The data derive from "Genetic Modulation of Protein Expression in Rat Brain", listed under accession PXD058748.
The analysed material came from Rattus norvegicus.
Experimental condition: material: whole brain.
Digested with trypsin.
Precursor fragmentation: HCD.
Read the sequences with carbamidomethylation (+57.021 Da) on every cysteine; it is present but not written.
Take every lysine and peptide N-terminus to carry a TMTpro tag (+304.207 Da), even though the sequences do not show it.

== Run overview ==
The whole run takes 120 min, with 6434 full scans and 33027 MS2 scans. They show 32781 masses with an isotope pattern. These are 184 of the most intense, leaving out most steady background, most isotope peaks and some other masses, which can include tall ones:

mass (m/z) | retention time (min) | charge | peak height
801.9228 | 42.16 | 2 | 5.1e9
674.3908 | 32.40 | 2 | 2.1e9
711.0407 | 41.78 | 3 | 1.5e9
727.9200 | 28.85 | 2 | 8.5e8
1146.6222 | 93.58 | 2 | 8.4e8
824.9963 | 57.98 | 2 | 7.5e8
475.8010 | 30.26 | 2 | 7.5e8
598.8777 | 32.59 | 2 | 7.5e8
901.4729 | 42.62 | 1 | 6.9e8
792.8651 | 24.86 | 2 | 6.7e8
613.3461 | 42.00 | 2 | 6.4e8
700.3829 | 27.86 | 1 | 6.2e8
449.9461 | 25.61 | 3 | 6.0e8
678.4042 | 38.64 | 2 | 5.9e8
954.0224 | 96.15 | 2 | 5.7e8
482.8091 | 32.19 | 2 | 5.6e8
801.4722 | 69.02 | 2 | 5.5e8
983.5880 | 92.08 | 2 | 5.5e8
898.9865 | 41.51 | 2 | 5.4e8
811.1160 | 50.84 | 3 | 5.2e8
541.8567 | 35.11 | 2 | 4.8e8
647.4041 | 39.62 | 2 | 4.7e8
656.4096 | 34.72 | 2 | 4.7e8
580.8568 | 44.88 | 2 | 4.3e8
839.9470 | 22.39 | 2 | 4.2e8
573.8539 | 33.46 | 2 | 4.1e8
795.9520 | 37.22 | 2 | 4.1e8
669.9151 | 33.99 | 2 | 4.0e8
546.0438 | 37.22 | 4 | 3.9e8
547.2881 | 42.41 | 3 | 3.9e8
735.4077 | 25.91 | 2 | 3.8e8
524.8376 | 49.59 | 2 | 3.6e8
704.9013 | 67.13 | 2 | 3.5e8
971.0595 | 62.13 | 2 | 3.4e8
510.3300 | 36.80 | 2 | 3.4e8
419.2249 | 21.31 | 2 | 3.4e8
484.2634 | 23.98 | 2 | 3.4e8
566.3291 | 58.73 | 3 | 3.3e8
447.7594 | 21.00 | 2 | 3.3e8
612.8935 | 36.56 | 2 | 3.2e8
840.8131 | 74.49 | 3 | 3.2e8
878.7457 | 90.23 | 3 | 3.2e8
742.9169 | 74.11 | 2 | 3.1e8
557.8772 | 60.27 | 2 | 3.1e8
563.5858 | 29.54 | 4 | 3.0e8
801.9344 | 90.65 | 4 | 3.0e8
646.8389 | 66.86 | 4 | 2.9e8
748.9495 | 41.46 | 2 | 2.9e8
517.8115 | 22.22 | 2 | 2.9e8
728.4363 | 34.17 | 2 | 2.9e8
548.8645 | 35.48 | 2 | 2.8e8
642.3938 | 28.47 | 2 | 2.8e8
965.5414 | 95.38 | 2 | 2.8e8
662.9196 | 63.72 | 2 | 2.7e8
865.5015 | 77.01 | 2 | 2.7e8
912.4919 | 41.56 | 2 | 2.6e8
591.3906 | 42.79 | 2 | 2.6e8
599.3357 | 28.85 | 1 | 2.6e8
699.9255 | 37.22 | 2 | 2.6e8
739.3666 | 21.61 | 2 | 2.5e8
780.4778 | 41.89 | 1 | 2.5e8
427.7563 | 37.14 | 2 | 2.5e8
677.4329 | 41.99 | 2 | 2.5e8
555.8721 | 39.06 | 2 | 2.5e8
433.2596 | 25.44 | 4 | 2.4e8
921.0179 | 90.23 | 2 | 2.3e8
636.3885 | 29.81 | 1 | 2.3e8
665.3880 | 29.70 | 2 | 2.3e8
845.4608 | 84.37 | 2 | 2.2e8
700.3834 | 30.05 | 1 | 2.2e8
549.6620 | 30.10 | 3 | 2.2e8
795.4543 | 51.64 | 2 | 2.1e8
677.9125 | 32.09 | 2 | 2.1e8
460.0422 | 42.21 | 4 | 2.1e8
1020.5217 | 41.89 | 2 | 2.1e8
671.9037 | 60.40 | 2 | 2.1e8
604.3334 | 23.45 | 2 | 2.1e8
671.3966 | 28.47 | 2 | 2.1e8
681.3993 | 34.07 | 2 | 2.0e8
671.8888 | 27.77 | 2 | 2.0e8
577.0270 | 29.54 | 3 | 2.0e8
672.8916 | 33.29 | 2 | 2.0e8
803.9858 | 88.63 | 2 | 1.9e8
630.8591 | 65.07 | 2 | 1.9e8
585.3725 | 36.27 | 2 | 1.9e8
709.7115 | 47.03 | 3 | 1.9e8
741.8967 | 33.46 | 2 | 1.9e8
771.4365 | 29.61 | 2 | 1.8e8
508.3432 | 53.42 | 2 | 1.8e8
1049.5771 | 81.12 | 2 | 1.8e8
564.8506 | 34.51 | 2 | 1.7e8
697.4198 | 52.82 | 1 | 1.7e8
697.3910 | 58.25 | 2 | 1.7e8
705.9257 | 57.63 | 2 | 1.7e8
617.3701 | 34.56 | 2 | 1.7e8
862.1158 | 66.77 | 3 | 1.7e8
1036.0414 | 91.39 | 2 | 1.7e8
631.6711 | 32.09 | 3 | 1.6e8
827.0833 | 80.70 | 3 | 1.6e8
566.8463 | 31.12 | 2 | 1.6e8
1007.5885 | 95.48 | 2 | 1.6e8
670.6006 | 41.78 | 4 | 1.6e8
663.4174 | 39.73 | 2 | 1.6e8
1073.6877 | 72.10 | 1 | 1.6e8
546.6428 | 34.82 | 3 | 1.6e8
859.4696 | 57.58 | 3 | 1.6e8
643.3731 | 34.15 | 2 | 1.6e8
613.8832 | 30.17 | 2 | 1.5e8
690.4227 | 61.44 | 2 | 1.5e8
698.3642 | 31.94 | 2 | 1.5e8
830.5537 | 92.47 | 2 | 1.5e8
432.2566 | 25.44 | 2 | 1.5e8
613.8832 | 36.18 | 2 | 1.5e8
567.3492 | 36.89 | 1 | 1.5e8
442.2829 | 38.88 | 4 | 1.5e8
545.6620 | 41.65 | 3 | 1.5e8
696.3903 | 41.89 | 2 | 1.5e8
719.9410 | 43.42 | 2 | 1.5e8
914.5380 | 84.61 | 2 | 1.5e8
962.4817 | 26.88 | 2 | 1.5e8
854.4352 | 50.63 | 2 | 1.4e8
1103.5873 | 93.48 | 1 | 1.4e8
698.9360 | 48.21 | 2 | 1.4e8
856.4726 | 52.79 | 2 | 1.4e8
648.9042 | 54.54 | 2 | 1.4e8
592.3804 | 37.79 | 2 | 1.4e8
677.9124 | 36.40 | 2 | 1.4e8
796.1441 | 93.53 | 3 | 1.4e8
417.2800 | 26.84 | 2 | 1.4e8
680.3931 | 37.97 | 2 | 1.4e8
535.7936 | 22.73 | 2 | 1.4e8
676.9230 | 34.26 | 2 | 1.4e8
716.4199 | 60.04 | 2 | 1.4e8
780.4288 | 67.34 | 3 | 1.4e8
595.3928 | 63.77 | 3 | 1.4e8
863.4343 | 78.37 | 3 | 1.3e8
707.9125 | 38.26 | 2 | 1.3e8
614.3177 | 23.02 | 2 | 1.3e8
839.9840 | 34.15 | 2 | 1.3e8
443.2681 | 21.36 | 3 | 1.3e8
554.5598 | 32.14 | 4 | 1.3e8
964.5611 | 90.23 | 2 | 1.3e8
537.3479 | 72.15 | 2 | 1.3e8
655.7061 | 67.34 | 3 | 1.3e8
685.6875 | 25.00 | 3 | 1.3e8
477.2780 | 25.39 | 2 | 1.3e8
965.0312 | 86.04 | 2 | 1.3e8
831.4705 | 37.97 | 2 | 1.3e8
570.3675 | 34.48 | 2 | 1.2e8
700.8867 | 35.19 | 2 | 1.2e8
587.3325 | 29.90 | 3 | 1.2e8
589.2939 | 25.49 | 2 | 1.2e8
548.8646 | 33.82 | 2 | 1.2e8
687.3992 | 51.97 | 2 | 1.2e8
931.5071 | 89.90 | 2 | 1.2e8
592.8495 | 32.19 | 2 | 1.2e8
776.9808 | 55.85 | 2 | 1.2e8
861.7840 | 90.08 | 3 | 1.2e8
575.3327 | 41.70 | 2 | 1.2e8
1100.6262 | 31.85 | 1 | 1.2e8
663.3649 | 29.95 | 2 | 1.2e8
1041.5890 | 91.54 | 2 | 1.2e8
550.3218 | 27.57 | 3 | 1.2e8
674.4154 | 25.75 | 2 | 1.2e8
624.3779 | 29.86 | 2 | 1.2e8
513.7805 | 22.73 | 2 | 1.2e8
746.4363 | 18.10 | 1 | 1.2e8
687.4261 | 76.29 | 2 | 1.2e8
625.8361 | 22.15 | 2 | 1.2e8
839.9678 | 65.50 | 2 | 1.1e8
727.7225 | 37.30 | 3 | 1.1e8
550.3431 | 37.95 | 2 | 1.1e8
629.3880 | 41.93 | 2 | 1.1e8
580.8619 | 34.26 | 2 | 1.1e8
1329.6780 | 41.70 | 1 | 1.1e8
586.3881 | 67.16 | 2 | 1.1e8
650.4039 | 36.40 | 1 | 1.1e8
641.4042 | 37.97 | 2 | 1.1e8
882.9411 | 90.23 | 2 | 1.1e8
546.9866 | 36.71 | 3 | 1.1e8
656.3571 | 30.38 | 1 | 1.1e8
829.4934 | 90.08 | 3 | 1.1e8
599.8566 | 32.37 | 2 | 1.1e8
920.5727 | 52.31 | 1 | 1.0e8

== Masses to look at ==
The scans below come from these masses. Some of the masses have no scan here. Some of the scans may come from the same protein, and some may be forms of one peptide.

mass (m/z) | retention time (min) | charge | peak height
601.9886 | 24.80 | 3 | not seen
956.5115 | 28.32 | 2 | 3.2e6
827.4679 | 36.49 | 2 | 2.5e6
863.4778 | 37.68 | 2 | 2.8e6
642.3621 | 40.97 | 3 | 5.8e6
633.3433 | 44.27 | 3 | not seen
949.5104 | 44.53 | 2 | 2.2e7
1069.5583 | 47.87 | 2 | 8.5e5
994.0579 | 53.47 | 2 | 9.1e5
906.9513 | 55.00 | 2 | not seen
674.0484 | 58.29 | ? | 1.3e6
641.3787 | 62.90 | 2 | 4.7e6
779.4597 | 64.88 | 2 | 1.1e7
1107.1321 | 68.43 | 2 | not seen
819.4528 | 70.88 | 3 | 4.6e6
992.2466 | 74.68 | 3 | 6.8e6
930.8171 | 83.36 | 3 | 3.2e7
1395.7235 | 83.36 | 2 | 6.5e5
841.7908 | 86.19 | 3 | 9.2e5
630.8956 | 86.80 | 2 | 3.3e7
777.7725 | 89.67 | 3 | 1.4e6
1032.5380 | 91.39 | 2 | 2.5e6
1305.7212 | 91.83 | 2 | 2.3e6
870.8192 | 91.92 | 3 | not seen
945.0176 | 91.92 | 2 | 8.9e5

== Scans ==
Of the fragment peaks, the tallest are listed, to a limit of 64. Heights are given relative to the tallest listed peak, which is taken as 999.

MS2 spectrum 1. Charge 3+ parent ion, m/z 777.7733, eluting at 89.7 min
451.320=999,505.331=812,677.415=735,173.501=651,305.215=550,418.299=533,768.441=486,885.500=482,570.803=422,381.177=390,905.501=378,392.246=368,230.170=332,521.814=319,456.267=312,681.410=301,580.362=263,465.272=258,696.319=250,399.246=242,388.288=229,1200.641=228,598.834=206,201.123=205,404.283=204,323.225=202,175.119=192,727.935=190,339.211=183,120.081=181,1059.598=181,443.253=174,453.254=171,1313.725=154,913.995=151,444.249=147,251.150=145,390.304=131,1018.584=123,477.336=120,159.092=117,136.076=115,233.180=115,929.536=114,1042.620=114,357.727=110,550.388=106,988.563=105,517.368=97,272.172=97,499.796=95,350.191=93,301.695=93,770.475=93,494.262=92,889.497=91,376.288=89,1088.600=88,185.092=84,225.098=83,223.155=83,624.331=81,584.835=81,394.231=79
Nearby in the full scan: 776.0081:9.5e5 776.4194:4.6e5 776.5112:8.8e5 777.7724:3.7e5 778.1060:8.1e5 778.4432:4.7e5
Peak annotations:
| m/z | ion |
|---|---|
| 451.320 | y1 +K |
| 580.362 | y2 +E |
| 681.410 | y3 +T |
| 768.441 | y4 +S |
| 905.501 | y5 +H |
| 453.254 | y5(2+) |
| 1018.584 | y6 +I |
| 913.995 | y14(2+) |
| 392.246 | b1 +S |
| 505.331 | b2 +L |
| 770.475 | b5 +PPA |
| 885.500 | b6 +D |
| 1200.641 | b9 +ISD |
| 1313.725 | b10 +I |
| 444.249 | y5-H2O(2+) |
| 477.336 | a2 |
| 381.177 | int. PPAD |
| 494.262 | int. PPADI |
| 305.215 | whole tag |
Peptide call: SLPPADISDIIHSTEK (firm)

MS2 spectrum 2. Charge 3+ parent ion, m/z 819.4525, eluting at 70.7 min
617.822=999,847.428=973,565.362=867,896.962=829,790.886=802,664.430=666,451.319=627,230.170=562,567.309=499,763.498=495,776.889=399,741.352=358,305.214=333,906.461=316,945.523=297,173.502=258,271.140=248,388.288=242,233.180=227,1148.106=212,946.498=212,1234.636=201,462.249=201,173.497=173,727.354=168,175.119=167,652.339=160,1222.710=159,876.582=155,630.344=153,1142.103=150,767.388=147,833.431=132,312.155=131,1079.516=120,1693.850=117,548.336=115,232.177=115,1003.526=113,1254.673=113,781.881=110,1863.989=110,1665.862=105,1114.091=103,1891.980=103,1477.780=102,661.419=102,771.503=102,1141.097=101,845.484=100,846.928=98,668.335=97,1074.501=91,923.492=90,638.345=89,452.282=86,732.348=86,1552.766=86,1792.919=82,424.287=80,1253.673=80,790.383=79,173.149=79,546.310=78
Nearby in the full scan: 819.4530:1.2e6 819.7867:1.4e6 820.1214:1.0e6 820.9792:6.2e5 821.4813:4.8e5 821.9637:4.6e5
Peak annotations:
| m/z | ion |
|---|---|
| 451.319 | y1 +K |
| 565.362 | y2 +N |
| 664.430 | y3 +V |
| 763.498 | y4 +V |
| 876.582 | y5 +I |
| 1222.710 | y8 +CSV |
| 845.484 | y12(2+) |
| 945.523 | y14(2+) +AE |
| 452.282 | b1 +F |
| 567.309 | b2 +D |
| 638.345 | b3 +A |
| 767.388 | b4 +E |
| 923.492 | b5 +R |
| 462.249 | b5(2+) |
| 1234.636 | b8 +PVD |
| 617.822 | b8(2+) |
| 741.352 | b10(2+) +CS |
| 790.886 | b11(2+) +V |
| 1693.850 | b12 +I |
| 847.428 | b12(2+) |
| 1792.919 | b13 +V |
| 896.962 | b13(2+) |
| 1891.980 | b14 +V |
| 946.498 | b14(2+) |
| 1003.526 | b15(2+) +N |
| 548.336 | y2-NH3 |
| 906.461 | b5-NH3 |
| 732.348 | b10-H2O(2+) |
| 781.881 | b11-H2O(2+) |
| 424.287 | a1 |
| 1665.862 | a12 |
| 1863.989 | a14 |
| 312.155 | int. PVD |
| 305.214 | whole tag |
Peptide call: FDAERPVDCSVIVVNK (firm)

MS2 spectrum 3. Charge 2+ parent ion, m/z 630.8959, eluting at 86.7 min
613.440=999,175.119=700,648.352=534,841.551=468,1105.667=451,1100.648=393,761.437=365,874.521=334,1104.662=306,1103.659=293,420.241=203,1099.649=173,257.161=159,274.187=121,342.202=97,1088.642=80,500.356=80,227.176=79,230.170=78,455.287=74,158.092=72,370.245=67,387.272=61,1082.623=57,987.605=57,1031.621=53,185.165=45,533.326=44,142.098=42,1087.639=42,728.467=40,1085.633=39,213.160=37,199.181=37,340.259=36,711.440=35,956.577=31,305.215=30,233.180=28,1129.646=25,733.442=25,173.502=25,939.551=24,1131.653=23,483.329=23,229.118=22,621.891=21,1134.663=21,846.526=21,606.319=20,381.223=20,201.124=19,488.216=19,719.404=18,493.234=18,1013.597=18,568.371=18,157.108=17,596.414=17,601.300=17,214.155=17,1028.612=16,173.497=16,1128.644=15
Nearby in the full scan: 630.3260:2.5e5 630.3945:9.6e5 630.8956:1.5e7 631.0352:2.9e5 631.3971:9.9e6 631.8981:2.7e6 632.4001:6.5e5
Peak annotations:
| m/z | ion |
|---|---|
| 175.119 | y1 +R |
| 274.187 | y2 +V |
| 387.272 | y3 +I |
| 500.356 | y4 +L |
| 613.440 | y5 +I |
| 728.467 | y6 +D |
| 841.551 | y7 +I |
| 420.241 | b1 +D |
| 533.326 | b2 +I |
| 648.352 | b3 +D |
| 761.437 | b4 +I |
| 874.521 | b5 +L |
| 987.605 | b6 +I |
| 157.108 | y1-H2O |
| 158.092 | y1-NH3 |
| 257.161 | y2-NH3 |
| 370.245 | y3-NH3 |
| 483.329 | y4-NH3 |
| 596.414 | y5-NH3 |
| 711.440 | y6-NH3 |
| 733.442 | a4 |
| 846.526 | a5 |
| 621.891 | precursor-H2O(2+) |
| 185.165 | int. IV-CO |
| 199.181 | int. IL-CO |
| 201.124 | int. ID-CO |
| 213.160 | int. IV |
| 227.176 | int. IL |
| 229.118 | int. ID |
| 340.259 | int. ILI |
| 342.202 | int. IDI |
| 455.287 | int. IDIL |
| 305.215 | whole tag |
Peptide call: DIDILIVR (firm)

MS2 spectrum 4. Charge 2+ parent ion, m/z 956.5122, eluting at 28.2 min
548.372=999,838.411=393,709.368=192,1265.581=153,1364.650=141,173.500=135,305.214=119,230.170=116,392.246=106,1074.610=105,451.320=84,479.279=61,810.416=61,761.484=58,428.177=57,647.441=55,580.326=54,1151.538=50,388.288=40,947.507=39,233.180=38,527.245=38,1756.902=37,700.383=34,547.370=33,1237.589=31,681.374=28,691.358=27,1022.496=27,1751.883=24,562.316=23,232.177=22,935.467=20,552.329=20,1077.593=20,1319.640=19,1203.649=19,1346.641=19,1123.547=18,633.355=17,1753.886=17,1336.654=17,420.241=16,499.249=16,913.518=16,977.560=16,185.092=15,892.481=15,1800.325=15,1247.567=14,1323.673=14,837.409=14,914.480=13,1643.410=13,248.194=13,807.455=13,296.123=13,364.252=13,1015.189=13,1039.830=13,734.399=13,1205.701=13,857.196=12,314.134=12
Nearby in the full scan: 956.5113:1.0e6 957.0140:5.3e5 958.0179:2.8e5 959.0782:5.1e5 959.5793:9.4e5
Peak annotations:
| m/z | ion |
|---|---|
| 451.320 | y1 +K |
| 548.372 | y2 +P |
| 647.441 | y3 +V |
| 761.484 | y4 +N |
| 977.560 | y6 +SE |
| 1074.610 | y7 +P |
| 1203.649 | y8 +E |
| 392.246 | b1 +S |
| 479.279 | b2 +S |
| 580.326 | b3 +T |
| 709.368 | b4 +E |
| 838.411 | b5 +E |
| 935.467 | b6 +P |
| 1022.496 | b7 +S |
| 1151.538 | b8 +E |
| 1265.581 | b9 +N |
| 1364.650 | b10 +V |
| 562.316 | b3-H2O |
| 691.358 | b4-H2O |
| 1247.567 | b9-H2O |
| 1346.641 | b10-H2O |
| 364.252 | a1 |
| 552.329 | a3 |
| 681.374 | a4 |
| 810.416 | a5 |
| 1123.547 | a8 |
| 1237.589 | a9 |
| 1336.654 | a10 |
| 947.507 | precursor-H2O(2+) |
| 185.092 | int. PS |
| 296.123 | int. EPS-H2O |
| 314.134 | int. EPS |
| 428.177 | int. PSEN |
| 527.245 | int. PSENV |
| 305.214 | whole tag |
Peptide call: SSTEEPSENVPK (firm)

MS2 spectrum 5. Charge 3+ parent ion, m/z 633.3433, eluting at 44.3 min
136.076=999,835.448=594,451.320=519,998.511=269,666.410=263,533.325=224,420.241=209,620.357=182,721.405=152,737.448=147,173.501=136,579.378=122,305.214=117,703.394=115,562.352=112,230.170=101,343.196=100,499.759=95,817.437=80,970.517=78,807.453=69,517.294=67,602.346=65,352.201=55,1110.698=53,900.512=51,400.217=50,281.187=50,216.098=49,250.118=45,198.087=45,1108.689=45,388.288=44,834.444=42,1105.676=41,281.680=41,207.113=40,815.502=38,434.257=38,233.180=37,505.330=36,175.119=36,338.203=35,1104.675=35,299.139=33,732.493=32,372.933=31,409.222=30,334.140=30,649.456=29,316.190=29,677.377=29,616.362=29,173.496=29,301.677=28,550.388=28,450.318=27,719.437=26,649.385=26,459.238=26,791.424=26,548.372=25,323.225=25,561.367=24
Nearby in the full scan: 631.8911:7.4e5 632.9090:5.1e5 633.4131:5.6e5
Peak annotations:
| m/z | ion |
|---|---|
| 451.320 | y1 +K |
| 579.378 | y2 +Q |
| 666.410 | y3 +S |
| 737.448 | y4 +A |
| 900.512 | y5 +Y |
| 420.241 | b1 +D |
| 533.325 | b2 +I |
| 620.357 | b3 +S |
| 721.405 | b4 +T |
| 835.448 | b5 +N |
| 998.511 | b6 +Y |
| 561.367 | y2-H2O |
| 562.352 | y2-NH3 |
| 281.680 | y2-NH3(2+) |
| 649.385 | y3-NH3 |
| 719.437 | y4-H2O |
| 602.346 | b3-H2O |
| 703.394 | b4-H2O |
| 817.437 | b5-H2O |
| 505.330 | a2 |
| 807.453 | a5 |
| 970.517 | a6 |
| 198.087 | int. TN-H2O |
| 216.098 | int. TN |
| 136.076 | imm. Y |
| 305.214 | whole tag |
Peptide call: DISTNYYASQK (firm)

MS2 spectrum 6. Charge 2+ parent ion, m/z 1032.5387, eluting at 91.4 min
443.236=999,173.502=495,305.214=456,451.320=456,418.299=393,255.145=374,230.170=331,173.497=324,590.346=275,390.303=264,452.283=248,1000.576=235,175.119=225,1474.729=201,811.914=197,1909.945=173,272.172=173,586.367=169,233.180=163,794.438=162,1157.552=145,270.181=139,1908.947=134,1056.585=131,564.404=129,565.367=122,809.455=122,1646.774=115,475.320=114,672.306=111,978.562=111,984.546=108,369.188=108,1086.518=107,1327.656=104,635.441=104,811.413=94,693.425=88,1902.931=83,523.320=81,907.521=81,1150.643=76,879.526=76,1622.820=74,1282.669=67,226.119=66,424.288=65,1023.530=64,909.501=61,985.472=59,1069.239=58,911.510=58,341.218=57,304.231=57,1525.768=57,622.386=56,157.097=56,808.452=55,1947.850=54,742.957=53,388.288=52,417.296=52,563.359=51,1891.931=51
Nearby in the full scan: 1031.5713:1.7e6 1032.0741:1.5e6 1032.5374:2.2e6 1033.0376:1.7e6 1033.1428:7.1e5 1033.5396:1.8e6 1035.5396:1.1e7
Peak annotations:
| m/z | ion |
|---|---|
| 175.119 | y1 +R |
| 272.172 | y2 +P |
| 443.236 | y4 +GN |
| 672.306 | y6 +ND |
| 985.472 | y9 +ALE |
| 1086.518 | y10 +T |
| 1157.552 | y11 +A |
| 1327.656 | y13 +GL |
| 1474.729 | y14 +F |
| 1646.774 | y16 +GD |
| 418.299 | b1 +I |
| 475.320 | b2 +G |
| 590.346 | b3 +D |
| 794.438 | b5 +FG |
| 907.521 | b6 +L |
| 978.562 | b7 +A |
| 1150.643 | b9 +TA |
| 255.145 | y2-NH3 |
| 369.188 | y3-NH3 |
| 390.303 | a1 |
| 879.526 | a6 |
| 1023.530 | precursor-H2O(2+) |
| 305.214 | whole tag |
Peptide call: IGDFGLATALENDGNPR (firm)
Looks chimeric with: FLQDTIEEM(+15.99)ALK (2+, m/z 1031.57): y1 451.320, y2 564.404, b2 565.367, y3 635.441, b3 693.425, b4 808.452, b5 909.501

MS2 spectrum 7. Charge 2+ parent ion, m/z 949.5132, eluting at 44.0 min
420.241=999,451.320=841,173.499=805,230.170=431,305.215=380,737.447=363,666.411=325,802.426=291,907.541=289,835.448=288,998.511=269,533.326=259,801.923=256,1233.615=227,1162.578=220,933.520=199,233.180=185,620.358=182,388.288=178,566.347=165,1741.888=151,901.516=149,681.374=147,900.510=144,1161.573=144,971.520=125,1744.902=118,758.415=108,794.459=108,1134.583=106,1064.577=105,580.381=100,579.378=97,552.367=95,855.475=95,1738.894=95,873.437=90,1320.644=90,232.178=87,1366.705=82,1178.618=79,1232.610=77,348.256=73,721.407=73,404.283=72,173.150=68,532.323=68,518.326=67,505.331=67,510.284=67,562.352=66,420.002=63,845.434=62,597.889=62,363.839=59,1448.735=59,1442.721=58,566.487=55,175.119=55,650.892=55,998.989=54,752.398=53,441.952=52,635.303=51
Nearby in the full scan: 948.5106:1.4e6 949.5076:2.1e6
The same neutral mass as scan 5, at another charge and at about the same time. Recurring here: that scan's b4, b5, b6, y1, y2, y3, y4 and y5.
Peak annotations:
| m/z | ion |
|---|---|
| 451.320 | y1 +K |
| 579.378 | y2 +Q |
| 666.411 | y3 +S |
| 737.447 | y4 +A |
| 900.510 | y5 +Y |
| 420.241 | b1 +D |
| 533.326 | b2 +I |
| 620.358 | b3 +S |
| 721.407 | b4 +T |
| 835.448 | b5 +N |
| 998.511 | b6 +Y |
| 1161.573 | b7 +Y |
| 1232.610 | b8 +A |
| 562.352 | y2-NH3 |
| 505.331 | a2 |
| 305.215 | whole tag |
| 901.516 | y5 iso1 |
Peptide call: DISTNYYASQK (firm)

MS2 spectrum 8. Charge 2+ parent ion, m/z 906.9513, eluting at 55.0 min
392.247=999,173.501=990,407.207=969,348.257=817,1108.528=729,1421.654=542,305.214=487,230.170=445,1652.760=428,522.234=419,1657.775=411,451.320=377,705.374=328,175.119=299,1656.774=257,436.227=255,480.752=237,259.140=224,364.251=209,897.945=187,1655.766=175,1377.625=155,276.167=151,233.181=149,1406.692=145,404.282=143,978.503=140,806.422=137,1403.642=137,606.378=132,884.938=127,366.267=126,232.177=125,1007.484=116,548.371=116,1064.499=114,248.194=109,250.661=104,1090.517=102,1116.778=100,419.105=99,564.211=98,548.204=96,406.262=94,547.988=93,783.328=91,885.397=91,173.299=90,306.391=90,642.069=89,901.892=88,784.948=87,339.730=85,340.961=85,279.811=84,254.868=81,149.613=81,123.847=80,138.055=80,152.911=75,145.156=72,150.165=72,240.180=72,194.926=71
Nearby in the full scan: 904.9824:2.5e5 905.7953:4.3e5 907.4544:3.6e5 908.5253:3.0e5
Peak annotations:
| m/z | ion |
|---|---|
| 175.119 | y1 +R |
| 276.167 | y2 +T |
| 407.207 | y3 +M |
| 522.234 | y4 +D |
| 1007.484 | y9 |
| 1108.528 | y10 +T |
| 1421.654 | y13 +PTD |
| 392.247 | b1 +S |
| 705.374 | b4 +PTD |
| 806.422 | b5 +T |
| 978.503 | b7 +TA |
| 1406.692 | b11 |
| 259.140 | y2-NH3 |
| 1090.517 | y10-H2O |
| 1403.642 | y13-H2O |
| 364.251 | a1 |
| 897.945 | precursor-H2O(2+) |
| 305.214 | whole tag |
Peptide call: SPTDTTALAEDMTR (firm)

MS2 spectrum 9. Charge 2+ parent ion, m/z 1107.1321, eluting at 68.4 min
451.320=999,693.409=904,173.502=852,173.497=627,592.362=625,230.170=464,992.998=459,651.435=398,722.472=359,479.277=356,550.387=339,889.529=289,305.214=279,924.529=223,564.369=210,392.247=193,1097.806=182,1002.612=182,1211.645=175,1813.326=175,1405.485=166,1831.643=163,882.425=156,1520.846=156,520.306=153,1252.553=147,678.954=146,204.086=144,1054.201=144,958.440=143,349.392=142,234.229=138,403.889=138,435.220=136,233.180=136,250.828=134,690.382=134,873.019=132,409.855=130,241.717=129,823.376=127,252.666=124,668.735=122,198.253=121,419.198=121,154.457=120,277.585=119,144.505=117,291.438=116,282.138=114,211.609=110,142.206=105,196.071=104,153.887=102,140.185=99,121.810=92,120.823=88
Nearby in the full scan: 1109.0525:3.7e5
Peak annotations:
| m/z | ion |
|---|---|
| 451.320 | y1 +K |
| 550.387 | y2 +V |
| 651.435 | y3 +T |
| 722.472 | y4 +A |
| 924.529 | y6 +SD |
| 1211.645 | y9 +GTE |
| 1520.846 | y12 +PVL |
| 392.247 | b1 +S |
| 479.277 | b2 +S |
| 592.362 | b3 +L |
| 693.409 | b4 +T |
| 889.529 | b6 +PV |
| 1002.612 | b7 +L |
| 564.369 | a3 |
| 305.214 | whole tag |
Peptide call: SSLTPVLGTESDATVK (firm)

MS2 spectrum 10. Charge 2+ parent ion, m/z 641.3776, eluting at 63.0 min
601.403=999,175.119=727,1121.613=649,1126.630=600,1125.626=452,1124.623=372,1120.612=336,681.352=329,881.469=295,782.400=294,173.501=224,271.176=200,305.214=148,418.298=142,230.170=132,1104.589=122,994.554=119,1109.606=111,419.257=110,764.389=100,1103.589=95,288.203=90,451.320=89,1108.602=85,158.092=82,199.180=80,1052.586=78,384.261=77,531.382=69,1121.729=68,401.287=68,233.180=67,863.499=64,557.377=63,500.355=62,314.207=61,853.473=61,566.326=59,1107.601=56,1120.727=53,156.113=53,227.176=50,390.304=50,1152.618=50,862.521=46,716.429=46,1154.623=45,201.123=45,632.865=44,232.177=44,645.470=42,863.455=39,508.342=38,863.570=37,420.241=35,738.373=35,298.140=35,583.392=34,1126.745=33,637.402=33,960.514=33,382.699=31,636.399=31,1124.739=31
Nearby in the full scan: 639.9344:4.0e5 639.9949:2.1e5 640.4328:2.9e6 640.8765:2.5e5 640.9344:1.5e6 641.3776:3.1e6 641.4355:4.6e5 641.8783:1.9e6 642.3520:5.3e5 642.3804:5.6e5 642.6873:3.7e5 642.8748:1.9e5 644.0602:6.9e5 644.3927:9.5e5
Peak annotations:
| m/z | ion |
|---|---|
| 175.119 | y1 +R |
| 288.203 | y2 +I |
| 401.287 | y3 +I |
| 500.355 | y4 +V |
| 601.403 | y5 +T |
| 716.429 | y6 +D |
| 863.499 | y7 +F |
| 419.257 | b1 +N |
| 566.326 | b2 +F |
| 681.352 | b3 +D |
| 782.400 | b4 +T |
| 881.469 | b5 +V |
| 994.554 | b6 +I |
| 158.092 | y1-NH3 |
| 271.176 | y2-NH3 |
| 384.261 | y3-NH3 |
| 583.392 | y5-H2O |
| 764.389 | b4-H2O |
| 863.455 | b5-H2O |
| 853.473 | a5 |
| 632.865 | precursor-NH3(2+) |
| 199.180 | int. II-CO |
| 201.123 | int. TV |
| 227.176 | int. II |
| 314.207 | int. TVI |
| 305.214 | whole tag |
Peptide call: NFDTVIIR (firm)

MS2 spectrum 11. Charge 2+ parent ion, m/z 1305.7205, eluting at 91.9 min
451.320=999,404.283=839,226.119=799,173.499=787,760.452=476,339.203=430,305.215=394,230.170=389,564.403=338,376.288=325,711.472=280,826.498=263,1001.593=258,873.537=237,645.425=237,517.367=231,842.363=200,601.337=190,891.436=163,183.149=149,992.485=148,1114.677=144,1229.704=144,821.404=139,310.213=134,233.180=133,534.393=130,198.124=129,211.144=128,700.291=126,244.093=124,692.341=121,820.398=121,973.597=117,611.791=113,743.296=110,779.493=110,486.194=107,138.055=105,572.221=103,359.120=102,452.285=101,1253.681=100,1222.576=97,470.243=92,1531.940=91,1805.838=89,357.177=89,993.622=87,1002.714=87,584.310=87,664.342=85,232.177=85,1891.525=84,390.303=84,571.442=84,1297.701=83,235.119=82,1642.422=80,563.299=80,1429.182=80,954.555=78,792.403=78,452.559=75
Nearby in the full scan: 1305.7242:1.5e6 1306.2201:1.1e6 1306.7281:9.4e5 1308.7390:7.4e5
Peak annotations:
| m/z | ion |
|---|---|
| 451.320 | y1 +K |
| 564.403 | y2 +I |
| 711.472 | y3 +F |
| 826.498 | y4 +D |
| 954.555 | y5 +Q |
| 1253.681 | y8 +GNQ |
| 404.283 | b1 +V |
| 517.367 | b2 +L |
| 645.425 | b3 +Q |
| 760.452 | b4 +D |
| 873.537 | b5 +L |
| 1001.593 | b6 +Q |
| 1114.677 | b7 +L |
| 1229.704 | b8 +D |
| 376.288 | a1 |
| 973.597 | a6 |
| 357.177 | int. LQD |
| 486.194 | int. NQQD |
| 305.215 | whole tag |
Peptide call: VLQDLQLDQGNQQDFIK (firm)

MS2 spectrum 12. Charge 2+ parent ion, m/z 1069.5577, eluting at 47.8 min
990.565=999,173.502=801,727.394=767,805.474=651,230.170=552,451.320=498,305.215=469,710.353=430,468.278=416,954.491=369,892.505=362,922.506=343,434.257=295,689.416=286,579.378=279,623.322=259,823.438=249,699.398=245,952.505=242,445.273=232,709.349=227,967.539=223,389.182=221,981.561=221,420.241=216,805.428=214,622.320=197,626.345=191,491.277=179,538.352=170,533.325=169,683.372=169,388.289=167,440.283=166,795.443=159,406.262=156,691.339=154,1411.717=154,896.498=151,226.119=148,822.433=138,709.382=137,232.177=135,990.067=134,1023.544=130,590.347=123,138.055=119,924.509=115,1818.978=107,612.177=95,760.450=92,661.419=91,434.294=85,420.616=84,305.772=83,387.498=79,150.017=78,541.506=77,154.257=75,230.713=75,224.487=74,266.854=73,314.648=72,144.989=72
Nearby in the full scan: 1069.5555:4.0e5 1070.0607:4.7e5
Peak annotations:
| m/z | ion |
|---|---|
| 451.320 | y1 +K |
| 579.378 | y2 +Q |
| 805.474 | y4 +PE |
| 892.505 | y5 +S |
| 1023.544 | y6 +M |
| 1411.717 | y9 +PQY |
| 468.278 | b1 +Y |
| 626.345 | b3 +TG |
| 727.394 | b4 +T |
| 952.505 | b6 +PQ |
| 434.294 | y1-NH3 |
| 709.382 | b4-H2O |
| 440.283 | a1 |
| 699.398 | a4 |
| 924.509 | a6 |
| 389.182 | int. PQY |
| 305.215 | whole tag |
Peptide call: YTGTPQYMSPEQK (firm)

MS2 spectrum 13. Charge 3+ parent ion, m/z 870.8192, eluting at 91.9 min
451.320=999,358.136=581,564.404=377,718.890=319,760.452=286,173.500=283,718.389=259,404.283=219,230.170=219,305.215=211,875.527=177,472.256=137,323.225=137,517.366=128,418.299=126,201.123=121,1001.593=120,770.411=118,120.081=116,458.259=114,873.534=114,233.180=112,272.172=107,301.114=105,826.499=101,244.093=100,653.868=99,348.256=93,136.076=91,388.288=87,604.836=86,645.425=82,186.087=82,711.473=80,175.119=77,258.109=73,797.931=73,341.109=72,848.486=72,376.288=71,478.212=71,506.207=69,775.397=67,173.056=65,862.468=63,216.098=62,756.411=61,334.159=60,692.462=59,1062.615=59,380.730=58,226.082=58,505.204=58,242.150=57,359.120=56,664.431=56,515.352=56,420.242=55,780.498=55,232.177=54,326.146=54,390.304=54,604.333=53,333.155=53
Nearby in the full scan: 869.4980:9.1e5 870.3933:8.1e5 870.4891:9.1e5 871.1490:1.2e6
The same neutral mass as scan 11, at another charge and at about the same time. Shared peaks include that scan's b3, b4, b5, b6, y1, y2, y3 and y4.
Peak annotations:
| m/z | ion |
|---|---|
| 451.320 | y1 +K |
| 564.404 | y2 +I |
| 711.473 | y3 +F |
| 826.499 | y4 +D |
| 404.283 | b1 +V |
| 517.366 | b2 +L |
| 645.425 | b3 +Q |
| 760.452 | b4 +D |
| 873.534 | b5 +L |
| 1001.593 | b6 +Q |
| 376.288 | a1 |
| 301.114 | int. DQG |
| 120.081 | imm. F |
| 305.215 | whole tag |
Peptide call: VLQDLQLDQGNQQDFIK (firm)

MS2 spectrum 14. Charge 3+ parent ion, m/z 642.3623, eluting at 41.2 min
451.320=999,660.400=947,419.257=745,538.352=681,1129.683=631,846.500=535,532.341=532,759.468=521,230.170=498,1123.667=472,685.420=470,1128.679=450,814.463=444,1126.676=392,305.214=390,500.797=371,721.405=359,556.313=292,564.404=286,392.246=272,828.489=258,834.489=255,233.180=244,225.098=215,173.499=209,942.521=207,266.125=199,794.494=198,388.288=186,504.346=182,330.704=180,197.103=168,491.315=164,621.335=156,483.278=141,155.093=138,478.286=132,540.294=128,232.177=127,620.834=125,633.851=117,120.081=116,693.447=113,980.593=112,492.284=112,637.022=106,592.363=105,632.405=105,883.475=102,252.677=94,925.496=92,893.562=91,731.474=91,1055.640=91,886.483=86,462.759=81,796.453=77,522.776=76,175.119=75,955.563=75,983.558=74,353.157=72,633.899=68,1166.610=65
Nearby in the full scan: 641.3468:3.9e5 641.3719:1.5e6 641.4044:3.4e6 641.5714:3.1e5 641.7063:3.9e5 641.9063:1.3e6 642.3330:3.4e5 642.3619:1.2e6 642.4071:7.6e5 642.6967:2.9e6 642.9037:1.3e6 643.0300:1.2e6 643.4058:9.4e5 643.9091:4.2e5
Peak annotations:
| m/z | ion |
|---|---|
| 451.320 | y1 +K |
| 538.352 | y2 +S |
| 685.420 | y3 +F |
| 814.463 | y4 +E |
| 942.521 | y5 +Q |
| 540.294 | y6(2+) +H |
| 1166.610 | y7 +S |
| 419.257 | b1 +N |
| 532.341 | b2 +I |
| 660.400 | b3 +Q |
| 759.468 | b4 +V |
| 846.500 | b5 +S |
| 983.558 | b6 +H |
| 492.284 | b6(2+) |
| 556.313 | b7(2+) +Q |
| 620.834 | b8(2+) +E |
| 796.453 | y4-H2O |
| 925.496 | y5-NH3 |
| 462.759 | y5-H2O(2+) |
| 828.489 | b5-H2O |
| 483.278 | b6-H2O(2+) |
| 504.346 | a2 |
| 632.405 | a3 |
| 731.474 | a4 |
| 955.563 | a6 |
| 197.103 | int. SH-CO |
| 225.098 | int. SH |
| 266.125 | int. HQ |
| 353.157 | int. SHQ |
| 120.081 | imm. F |
| 305.214 | whole tag |
| 621.335 | b8(2+) iso1 |
Peptide call: NIQVSHQEFSK (firm)

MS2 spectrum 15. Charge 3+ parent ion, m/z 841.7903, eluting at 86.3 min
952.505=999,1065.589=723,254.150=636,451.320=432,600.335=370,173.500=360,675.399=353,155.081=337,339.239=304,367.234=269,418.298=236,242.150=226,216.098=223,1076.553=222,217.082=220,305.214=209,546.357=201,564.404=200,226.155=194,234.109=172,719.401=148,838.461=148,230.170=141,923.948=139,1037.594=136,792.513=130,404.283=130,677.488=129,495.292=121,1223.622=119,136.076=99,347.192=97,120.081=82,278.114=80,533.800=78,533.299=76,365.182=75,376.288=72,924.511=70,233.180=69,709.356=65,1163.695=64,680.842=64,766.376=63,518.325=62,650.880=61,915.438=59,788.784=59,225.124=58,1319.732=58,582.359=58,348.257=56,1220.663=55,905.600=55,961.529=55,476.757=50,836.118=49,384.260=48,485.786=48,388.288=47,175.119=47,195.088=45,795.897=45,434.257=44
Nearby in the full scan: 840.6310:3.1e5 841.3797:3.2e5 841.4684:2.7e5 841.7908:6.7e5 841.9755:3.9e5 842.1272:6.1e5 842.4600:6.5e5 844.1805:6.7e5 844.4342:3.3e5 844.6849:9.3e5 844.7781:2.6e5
Peak annotations:
| m/z | ion |
|---|---|
| 451.320 | y1 +K |
| 564.404 | y2 +L |
| 677.488 | y3 +L |
| 792.513 | y4 +D |
| 905.600 | y5 +I |
| 1163.695 | y8 +GNS |
| 650.880 | y9(2+) +H |
| 404.283 | b1 +V |
| 518.325 | b2 +N |
| 719.401 | b4 +SN |
| 961.529 | b6 +LE |
| 1076.553 | b7 +D |
| 1223.622 | b8 +F |
| 680.842 | b9(2+) +H |
| 709.356 | b10(2+) +G |
| 766.376 | b11(2+) +N |
| 923.948 | b14(2+) +SID |
| 915.438 | b14-NH3(2+) |
| 376.288 | a1 |
| 836.118 | precursor-NH3(3+) |
| 120.081 | imm. F |
| 305.214 | whole tag |
Peptide call: VNSNLEDFHGNSIDLLK (firm)

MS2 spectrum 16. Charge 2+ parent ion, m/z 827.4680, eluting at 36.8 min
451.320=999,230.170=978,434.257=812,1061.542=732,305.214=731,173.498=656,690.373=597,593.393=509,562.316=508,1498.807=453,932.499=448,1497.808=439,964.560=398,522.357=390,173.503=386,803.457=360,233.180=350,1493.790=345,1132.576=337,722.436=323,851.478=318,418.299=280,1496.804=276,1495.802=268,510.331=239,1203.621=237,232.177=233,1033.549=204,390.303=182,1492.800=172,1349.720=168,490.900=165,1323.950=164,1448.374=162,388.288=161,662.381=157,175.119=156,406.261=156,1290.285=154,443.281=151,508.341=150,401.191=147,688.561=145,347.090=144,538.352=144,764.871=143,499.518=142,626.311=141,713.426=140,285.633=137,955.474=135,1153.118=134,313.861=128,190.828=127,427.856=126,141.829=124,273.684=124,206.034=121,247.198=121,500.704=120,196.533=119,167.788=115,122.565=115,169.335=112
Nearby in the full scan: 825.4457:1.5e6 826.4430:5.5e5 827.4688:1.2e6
Peak annotations:
| m/z | ion |
|---|---|
| 451.320 | y1 +K |
| 522.357 | y2 +A |
| 593.393 | y3 +A |
| 722.436 | y4 +E |
| 851.478 | y5 +E |
| 964.560 | y6 +L |
| 434.257 | b1 +E |
| 562.316 | b2 +Q |
| 690.373 | b3 +Q |
| 803.457 | b4 +L |
| 932.499 | b5 +E |
| 1061.542 | b6 +E |
| 1132.576 | b7 +A |
| 1203.621 | b8 +A |
| 406.261 | a1 |
| 662.381 | a3 |
| 1033.549 | a6 |
| 305.214 | whole tag |
Peptide call: EQQLEEAAK (firm)

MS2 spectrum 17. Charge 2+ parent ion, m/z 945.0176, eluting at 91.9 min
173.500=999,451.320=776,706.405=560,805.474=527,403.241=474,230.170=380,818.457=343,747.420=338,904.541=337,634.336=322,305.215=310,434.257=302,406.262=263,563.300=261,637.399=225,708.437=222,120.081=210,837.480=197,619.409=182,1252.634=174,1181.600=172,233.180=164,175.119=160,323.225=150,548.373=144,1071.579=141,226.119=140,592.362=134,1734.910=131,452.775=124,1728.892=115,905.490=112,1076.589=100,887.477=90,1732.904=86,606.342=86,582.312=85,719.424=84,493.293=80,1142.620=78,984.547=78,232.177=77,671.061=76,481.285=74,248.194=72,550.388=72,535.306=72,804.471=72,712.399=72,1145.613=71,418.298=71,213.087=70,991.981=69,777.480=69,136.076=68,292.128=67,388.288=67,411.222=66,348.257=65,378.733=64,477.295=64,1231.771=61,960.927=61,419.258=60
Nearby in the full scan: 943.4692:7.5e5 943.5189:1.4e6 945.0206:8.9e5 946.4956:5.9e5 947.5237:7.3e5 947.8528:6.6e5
Peak annotations:
| m/z | ion |
|---|---|
| 451.320 | y1 +K |
| 637.399 | y2 +W |
| 708.437 | y3 +A |
| 837.480 | y4 +E |
| 984.547 | y5 +F |
| 1071.579 | y6 +S |
| 1142.620 | y7 +A |
| 434.257 | b1 +E |
| 563.300 | b2 +E |
| 634.336 | b3 +A |
| 747.420 | b4 +L |
| 818.457 | b5 +A |
| 905.490 | b6 +S |
| 1181.600 | b8 +FE |
| 1252.634 | b9 +A |
| 887.477 | b6-H2O |
| 406.262 | a1 |
| 535.306 | a2 |
| 606.342 | a3 |
| 719.424 | a4 |
| 120.081 | imm. F |
| 305.215 | whole tag |
Peptide call: EEALASFEAWK (firm)

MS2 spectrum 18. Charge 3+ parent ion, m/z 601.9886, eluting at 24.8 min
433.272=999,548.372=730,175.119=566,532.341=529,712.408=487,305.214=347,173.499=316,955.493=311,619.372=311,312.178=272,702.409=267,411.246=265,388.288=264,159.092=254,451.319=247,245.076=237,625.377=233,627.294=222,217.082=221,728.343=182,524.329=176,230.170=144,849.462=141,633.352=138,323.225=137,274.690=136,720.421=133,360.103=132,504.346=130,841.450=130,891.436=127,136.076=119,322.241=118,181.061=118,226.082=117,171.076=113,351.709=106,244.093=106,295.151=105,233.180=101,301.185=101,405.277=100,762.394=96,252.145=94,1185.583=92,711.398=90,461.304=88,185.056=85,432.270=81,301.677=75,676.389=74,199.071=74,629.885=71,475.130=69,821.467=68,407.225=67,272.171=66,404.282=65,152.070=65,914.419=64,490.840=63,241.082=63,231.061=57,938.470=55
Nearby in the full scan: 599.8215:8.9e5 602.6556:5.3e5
Peak annotations:
| m/z | ion |
|---|---|
| 175.119 | y1 +R |
| 312.178 | y2 +H |
| 411.246 | y3 +V |
| 524.329 | y4 +L |
| 625.377 | y5 +T |
| 712.408 | y6 +S |
| 841.450 | y7 +E |
| 955.493 | y8 +N |
| 1185.583 | y10 +TE |
| 433.272 | b1 +Q |
| 532.341 | b2 +V |
| 619.372 | b3 +S |
| 720.421 | b4 +T |
| 849.462 | b5 +E |
| 295.151 | y2-NH3 |
| 938.470 | y8-NH3 |
| 702.409 | b4-H2O |
| 405.277 | a1 |
| 504.346 | a2 |
| 821.467 | a5 |
| 199.071 | int. ES-H2O |
| 217.082 | int. ES |
| 226.082 | int. EN-H2O |
| 244.093 | int. EN |
| 305.214 | whole tag |
Peptide call: QVSTENESTLVHR (firm)

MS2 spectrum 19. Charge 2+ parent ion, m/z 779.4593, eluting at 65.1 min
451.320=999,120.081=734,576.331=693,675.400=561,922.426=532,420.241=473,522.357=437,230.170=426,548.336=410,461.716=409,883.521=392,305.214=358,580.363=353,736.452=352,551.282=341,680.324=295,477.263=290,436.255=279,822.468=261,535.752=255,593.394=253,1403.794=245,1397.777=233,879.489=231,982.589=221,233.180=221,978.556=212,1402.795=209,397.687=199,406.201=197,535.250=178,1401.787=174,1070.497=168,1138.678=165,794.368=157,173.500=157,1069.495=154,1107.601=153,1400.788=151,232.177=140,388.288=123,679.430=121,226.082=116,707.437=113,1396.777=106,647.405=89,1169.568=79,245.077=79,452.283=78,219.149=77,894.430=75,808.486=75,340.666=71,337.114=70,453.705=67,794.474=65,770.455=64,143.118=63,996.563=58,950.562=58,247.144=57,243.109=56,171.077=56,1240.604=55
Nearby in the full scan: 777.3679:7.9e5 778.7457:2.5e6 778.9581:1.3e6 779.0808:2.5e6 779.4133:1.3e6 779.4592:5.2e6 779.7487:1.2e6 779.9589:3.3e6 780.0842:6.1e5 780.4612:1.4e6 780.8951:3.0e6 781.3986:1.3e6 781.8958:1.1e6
Peak annotations:
| m/z | ion |
|---|---|
| 451.320 | y1 +K |
| 580.363 | y2 +E |
| 679.430 | y3 +V |
| 736.452 | y4 +G |
| 883.521 | y5 +F |
| 982.589 | y6 +V |
| 1138.678 | y8 +GV |
| 420.241 | b1 +D |
| 477.263 | b2 +G |
| 576.331 | b3 +V |
| 675.400 | b4 +V |
| 822.468 | b5 +F |
| 879.489 | b6 +G |
| 978.556 | b7 +V |
| 1107.601 | b8 +E |
| 548.336 | a3 |
| 647.405 | a4 |
| 794.474 | a5 |
| 950.562 | a7 |
| 770.455 | precursor-H2O(2+) |
| 219.149 | int. VF-CO |
| 247.144 | int. VF |
| 120.081 | imm. F |
| 305.214 | whole tag |
Peptide call: DGVVFGVEK (firm)

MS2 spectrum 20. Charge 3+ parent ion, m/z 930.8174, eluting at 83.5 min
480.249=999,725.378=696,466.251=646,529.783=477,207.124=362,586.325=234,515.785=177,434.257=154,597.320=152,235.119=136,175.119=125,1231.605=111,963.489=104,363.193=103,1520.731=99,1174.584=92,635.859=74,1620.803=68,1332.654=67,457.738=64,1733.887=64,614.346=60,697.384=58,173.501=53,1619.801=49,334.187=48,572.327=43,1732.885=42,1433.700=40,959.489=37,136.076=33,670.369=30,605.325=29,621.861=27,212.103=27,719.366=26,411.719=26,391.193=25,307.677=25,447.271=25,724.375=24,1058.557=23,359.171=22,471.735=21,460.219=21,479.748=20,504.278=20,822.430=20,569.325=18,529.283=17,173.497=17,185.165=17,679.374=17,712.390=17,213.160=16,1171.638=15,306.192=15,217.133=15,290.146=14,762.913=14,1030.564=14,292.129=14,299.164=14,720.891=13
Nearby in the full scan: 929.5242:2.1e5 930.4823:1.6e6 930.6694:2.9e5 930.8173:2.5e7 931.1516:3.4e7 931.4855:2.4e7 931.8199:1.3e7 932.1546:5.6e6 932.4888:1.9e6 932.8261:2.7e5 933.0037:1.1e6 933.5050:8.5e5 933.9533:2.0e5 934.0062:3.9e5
Peak annotations:
| m/z | ion |
|---|---|
| 175.119 | y1 +R |
| 290.146 | y2 +D |
| 391.193 | y3 +T |
| 504.278 | y4 +L |
| 605.325 | y5 +T |
| 719.366 | y6 +N |
| 963.489 | y8 +PF |
| 1174.584 | y10 +PN |
| 1231.605 | y11 +G |
| 1332.654 | y12 +T |
| 1433.700 | y13 +T |
| 1520.731 | y14 +S |
| 1619.801 | y15 +V |
| 1732.885 | y16 +I |
| 434.257 | b1 +E |
| 597.320 | b2 +Y |
| 725.378 | b3 +Q |
| 822.430 | b4 +P |
| 959.489 | b5 +H |
| 480.249 | b5(2+) |
| 1058.557 | b6 +V |
| 529.783 | b6(2+) |
| 1171.638 | b7 +I |
| 586.325 | b7(2+) |
| 635.859 | b8(2+) +V |
| 679.374 | b9(2+) +S |
| 471.735 | b5-NH3(2+) |
| 670.369 | b9-H2O(2+) |
| 720.891 | b10-H2O(2+) |
| 569.325 | a2 |
| 697.384 | a3 |
| 1030.564 | a6 |
| 185.165 | int. VI-CO |
| 207.124 | int. PH-CO |
| 212.103 | int. PN |
| 213.160 | int. VI |
| 235.119 | int. PH |
| 292.129 | int. YQ |
| 334.187 | int. PHV |
| 359.171 | int. NPF |
| 447.271 | int. PHVI |
| 460.219 | int. PFNT |
| 136.076 | imm. Y |
| 1620.803 | y15 iso1 |
| 1733.887 | y16 iso1 |
Peptide call: EYQPHVIVSTTGPNPFNTLTDR (firm)

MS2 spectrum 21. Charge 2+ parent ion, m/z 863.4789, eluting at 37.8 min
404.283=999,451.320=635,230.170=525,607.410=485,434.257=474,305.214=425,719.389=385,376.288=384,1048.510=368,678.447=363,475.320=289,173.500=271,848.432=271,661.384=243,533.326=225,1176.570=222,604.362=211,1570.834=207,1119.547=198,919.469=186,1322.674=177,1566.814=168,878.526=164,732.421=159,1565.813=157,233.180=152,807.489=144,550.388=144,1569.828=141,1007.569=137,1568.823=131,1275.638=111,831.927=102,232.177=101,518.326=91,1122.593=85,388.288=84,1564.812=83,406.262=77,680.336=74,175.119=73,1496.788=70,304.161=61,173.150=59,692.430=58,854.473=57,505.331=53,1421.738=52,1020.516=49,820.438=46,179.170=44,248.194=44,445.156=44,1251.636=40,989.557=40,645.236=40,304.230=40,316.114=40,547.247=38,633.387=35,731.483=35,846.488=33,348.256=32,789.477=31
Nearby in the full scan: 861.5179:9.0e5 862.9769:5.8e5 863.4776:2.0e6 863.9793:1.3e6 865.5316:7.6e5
Peak annotations:
| m/z | ion |
|---|---|
| 451.320 | y1 +K |
| 550.388 | y2 +V |
| 607.410 | y3 +G |
| 678.447 | y4 +A |
| 807.489 | y5 +E |
| 878.526 | y6 +A |
| 1007.569 | y7 +E |
| 1122.593 | y8 +D |
| 1251.636 | y9 +E |
| 1322.674 | y10 +A |
| 404.283 | b1 +V |
| 475.320 | b2 +A |
| 604.362 | b3 +E |
| 719.389 | b4 +D |
| 848.432 | b5 +E |
| 919.469 | b6 +A |
| 1048.510 | b7 +E |
| 1119.547 | b8 +A |
| 1176.570 | b9 +G |
| 1275.638 | b10 +V |
| 789.477 | y5-H2O |
| 989.557 | y7-H2O |
| 376.288 | a1 |
| 820.438 | a5 |
| 1020.516 | a7 |
| 854.473 | precursor-H2O(2+) |
| 316.114 | int. AED |
| 445.156 | int. AEDE |
| 305.214 | whole tag |
Peptide call: VAEDEAEAGVK (firm)

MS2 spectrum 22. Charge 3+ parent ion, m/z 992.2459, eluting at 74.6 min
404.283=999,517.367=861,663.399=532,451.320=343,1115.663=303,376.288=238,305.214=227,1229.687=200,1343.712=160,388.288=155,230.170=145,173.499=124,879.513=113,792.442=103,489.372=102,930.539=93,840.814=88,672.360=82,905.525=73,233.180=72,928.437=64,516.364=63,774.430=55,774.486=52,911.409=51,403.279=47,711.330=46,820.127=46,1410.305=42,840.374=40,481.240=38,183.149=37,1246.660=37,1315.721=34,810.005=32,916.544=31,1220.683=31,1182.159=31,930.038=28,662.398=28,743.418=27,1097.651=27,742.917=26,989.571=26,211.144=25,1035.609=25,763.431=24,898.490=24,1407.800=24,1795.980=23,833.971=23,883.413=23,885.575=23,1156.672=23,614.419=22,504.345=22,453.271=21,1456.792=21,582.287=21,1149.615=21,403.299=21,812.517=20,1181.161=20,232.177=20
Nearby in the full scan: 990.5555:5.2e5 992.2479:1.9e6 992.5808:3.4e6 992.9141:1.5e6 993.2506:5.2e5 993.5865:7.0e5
Peak annotations:
| m/z | ion |
|---|---|
| 451.320 | y1 +K |
| 663.399 | y3 +PD |
| 792.442 | y4 +E |
| 905.525 | y5 +L |
| 453.271 | y5(2+) |
| 1115.663 | y7 +PI |
| 774.486 | y8(2+) +K |
| 810.005 | y9(2+) +A |
| 989.571 | y12(2+) +TEE |
| 1181.161 | y16(2+) |
| 1229.687 | y17(2+) +P |
| 820.127 | y17(3+) |
| 404.283 | b1 +V |
| 517.367 | b2 +I |
| 614.419 | b3 +P |
| 812.517 | b5 +PT |
| 930.539 | b12(2+) |
| 1035.609 | b14(2+) +PI |
| 1156.672 | b16(2+) +LE |
| 774.430 | y4-H2O |
| 1097.651 | y7-H2O |
| 930.038 | y11-H2O(2+) |
| 1220.683 | y17-H2O(2+) |
| 376.288 | a1 |
| 489.372 | a2 |
| 183.149 | int. IP-CO |
| 211.144 | int. IP |
| 481.240 | int. PPTGQ |
| 504.345 | int. AK |
| 582.287 | int. PPTGQT |
| 305.214 | whole tag |
Peptide call: VIPPTGQTEEAKPILEPDK (firm)

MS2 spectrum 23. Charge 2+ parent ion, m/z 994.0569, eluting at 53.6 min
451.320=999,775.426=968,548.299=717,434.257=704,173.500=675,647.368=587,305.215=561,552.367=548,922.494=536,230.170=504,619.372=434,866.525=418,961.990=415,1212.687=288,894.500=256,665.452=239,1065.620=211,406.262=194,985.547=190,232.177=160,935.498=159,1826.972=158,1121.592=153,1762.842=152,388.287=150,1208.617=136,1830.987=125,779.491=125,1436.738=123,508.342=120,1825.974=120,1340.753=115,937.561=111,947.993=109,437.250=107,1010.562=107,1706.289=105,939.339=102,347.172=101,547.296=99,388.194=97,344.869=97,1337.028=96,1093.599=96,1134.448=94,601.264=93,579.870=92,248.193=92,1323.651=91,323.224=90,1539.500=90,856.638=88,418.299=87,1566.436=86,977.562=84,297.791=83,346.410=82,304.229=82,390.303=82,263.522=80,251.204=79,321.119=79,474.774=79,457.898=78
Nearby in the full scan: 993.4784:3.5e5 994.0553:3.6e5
Peak annotations:
| m/z | ion |
|---|---|
| 451.320 | y1 +K |
| 552.367 | y2 +T |
| 665.452 | y3 +L |
| 779.491 | y4 +N |
| 866.525 | y5 +S |
| 1065.620 | y7 +AQ |
| 1212.687 | y8 +F |
| 1340.753 | y9 +Q |
| 434.257 | b1 +E |
| 548.299 | b2 +N |
| 647.368 | b3 +V |
| 775.426 | b4 +Q |
| 922.494 | b5 +F |
| 1121.592 | b7 +AQ |
| 1208.617 | b8 +S |
| 977.562 | y6-NH3 |
| 406.262 | a1 |
| 619.372 | a3 |
| 894.500 | a5 |
| 1093.599 | a7 |
| 985.547 | precursor-NH3(2+) |
| 347.172 | int. QFA |
| 305.215 | whole tag |
Peptide call: ENVQFAQSNLTK (firm)

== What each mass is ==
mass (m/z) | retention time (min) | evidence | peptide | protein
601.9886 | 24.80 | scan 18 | QVSTENESTLVHR | Mycbp2
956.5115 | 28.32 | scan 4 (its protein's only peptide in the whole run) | SSTEEPSENVPK | Chm (rests on one peptide)
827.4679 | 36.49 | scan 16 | EQQLEEAAK | Numa1
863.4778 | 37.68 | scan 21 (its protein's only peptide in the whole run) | VAEDEAEAGVK | Slc3a2 (rests on one peptide)
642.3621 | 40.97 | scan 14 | NIQVSHQEFSK | Pdcd6ip
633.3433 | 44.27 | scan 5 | DISTNYYASQK | Hsp90b1
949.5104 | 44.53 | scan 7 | DISTNYYASQK | Hsp90b1
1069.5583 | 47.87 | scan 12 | YTGTPQYMSPEQK | Eif2ak2
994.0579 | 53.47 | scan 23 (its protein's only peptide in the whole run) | ENVQFAQSNLTK | Kcnq5 (rests on one peptide)
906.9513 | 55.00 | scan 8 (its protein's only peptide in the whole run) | SPTDTTALAEDMTR | Sh3bp1 (rests on one peptide)
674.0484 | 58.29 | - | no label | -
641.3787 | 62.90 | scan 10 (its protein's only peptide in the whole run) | NFDTVIIR | Afg1l (rests on one peptide)
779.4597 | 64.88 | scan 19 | DGVVFGVEK | Psma3
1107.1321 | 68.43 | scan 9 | SSLTPVLGTESDATVK | Mylk
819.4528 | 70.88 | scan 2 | FDAERPVDCSVIVVNK | Ncoa5
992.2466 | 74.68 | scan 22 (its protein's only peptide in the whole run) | VIPPTGQTEEAKPILEPDK | Hyou1 (rests on one peptide)
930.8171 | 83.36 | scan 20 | EYQPHVIVSTTGPNPFNTLTDR | Add1
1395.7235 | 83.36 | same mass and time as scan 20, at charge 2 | EYQPHVIVSTTGPNPFNTLTDR | Add1
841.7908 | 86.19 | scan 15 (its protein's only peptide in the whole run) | VNSNLEDFHGNSIDLLK | Ccdc141 (rests on one peptide)
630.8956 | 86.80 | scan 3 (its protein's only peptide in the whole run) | DIDILIVR | Idh3g (rests on one peptide)
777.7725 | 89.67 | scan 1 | SLPPADISDIIHSTEK | Mycbp2
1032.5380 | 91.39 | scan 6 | IGDFGLATALENDGNPR | Eif2ak2
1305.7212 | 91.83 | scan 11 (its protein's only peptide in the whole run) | VLQDLQLDQGNQQDFIK | Lztfl1 (rests on one peptide)
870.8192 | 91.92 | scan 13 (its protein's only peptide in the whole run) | VLQDLQLDQGNQQDFIK | Lztfl1 (rests on one peptide)
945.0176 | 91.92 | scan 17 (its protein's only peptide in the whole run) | EEALASFEAWK | Map9 (rests on one peptide)

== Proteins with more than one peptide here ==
- Scans 1 and 18: 2 peptides of RCR-type E3 ubiquitin transferase (Mycbp2, A0A8I6A2N3). These scans cover residues 1735-1747 and 4269-4284 of its 4865 residues.
- Scans 6 and 12: 2 peptides of Interferon-induced, double-stranded RNA-activated protein kinase (Eif2ak2, Q63184). These scans cover residues 389-405 and 408-420 of its 513 residues.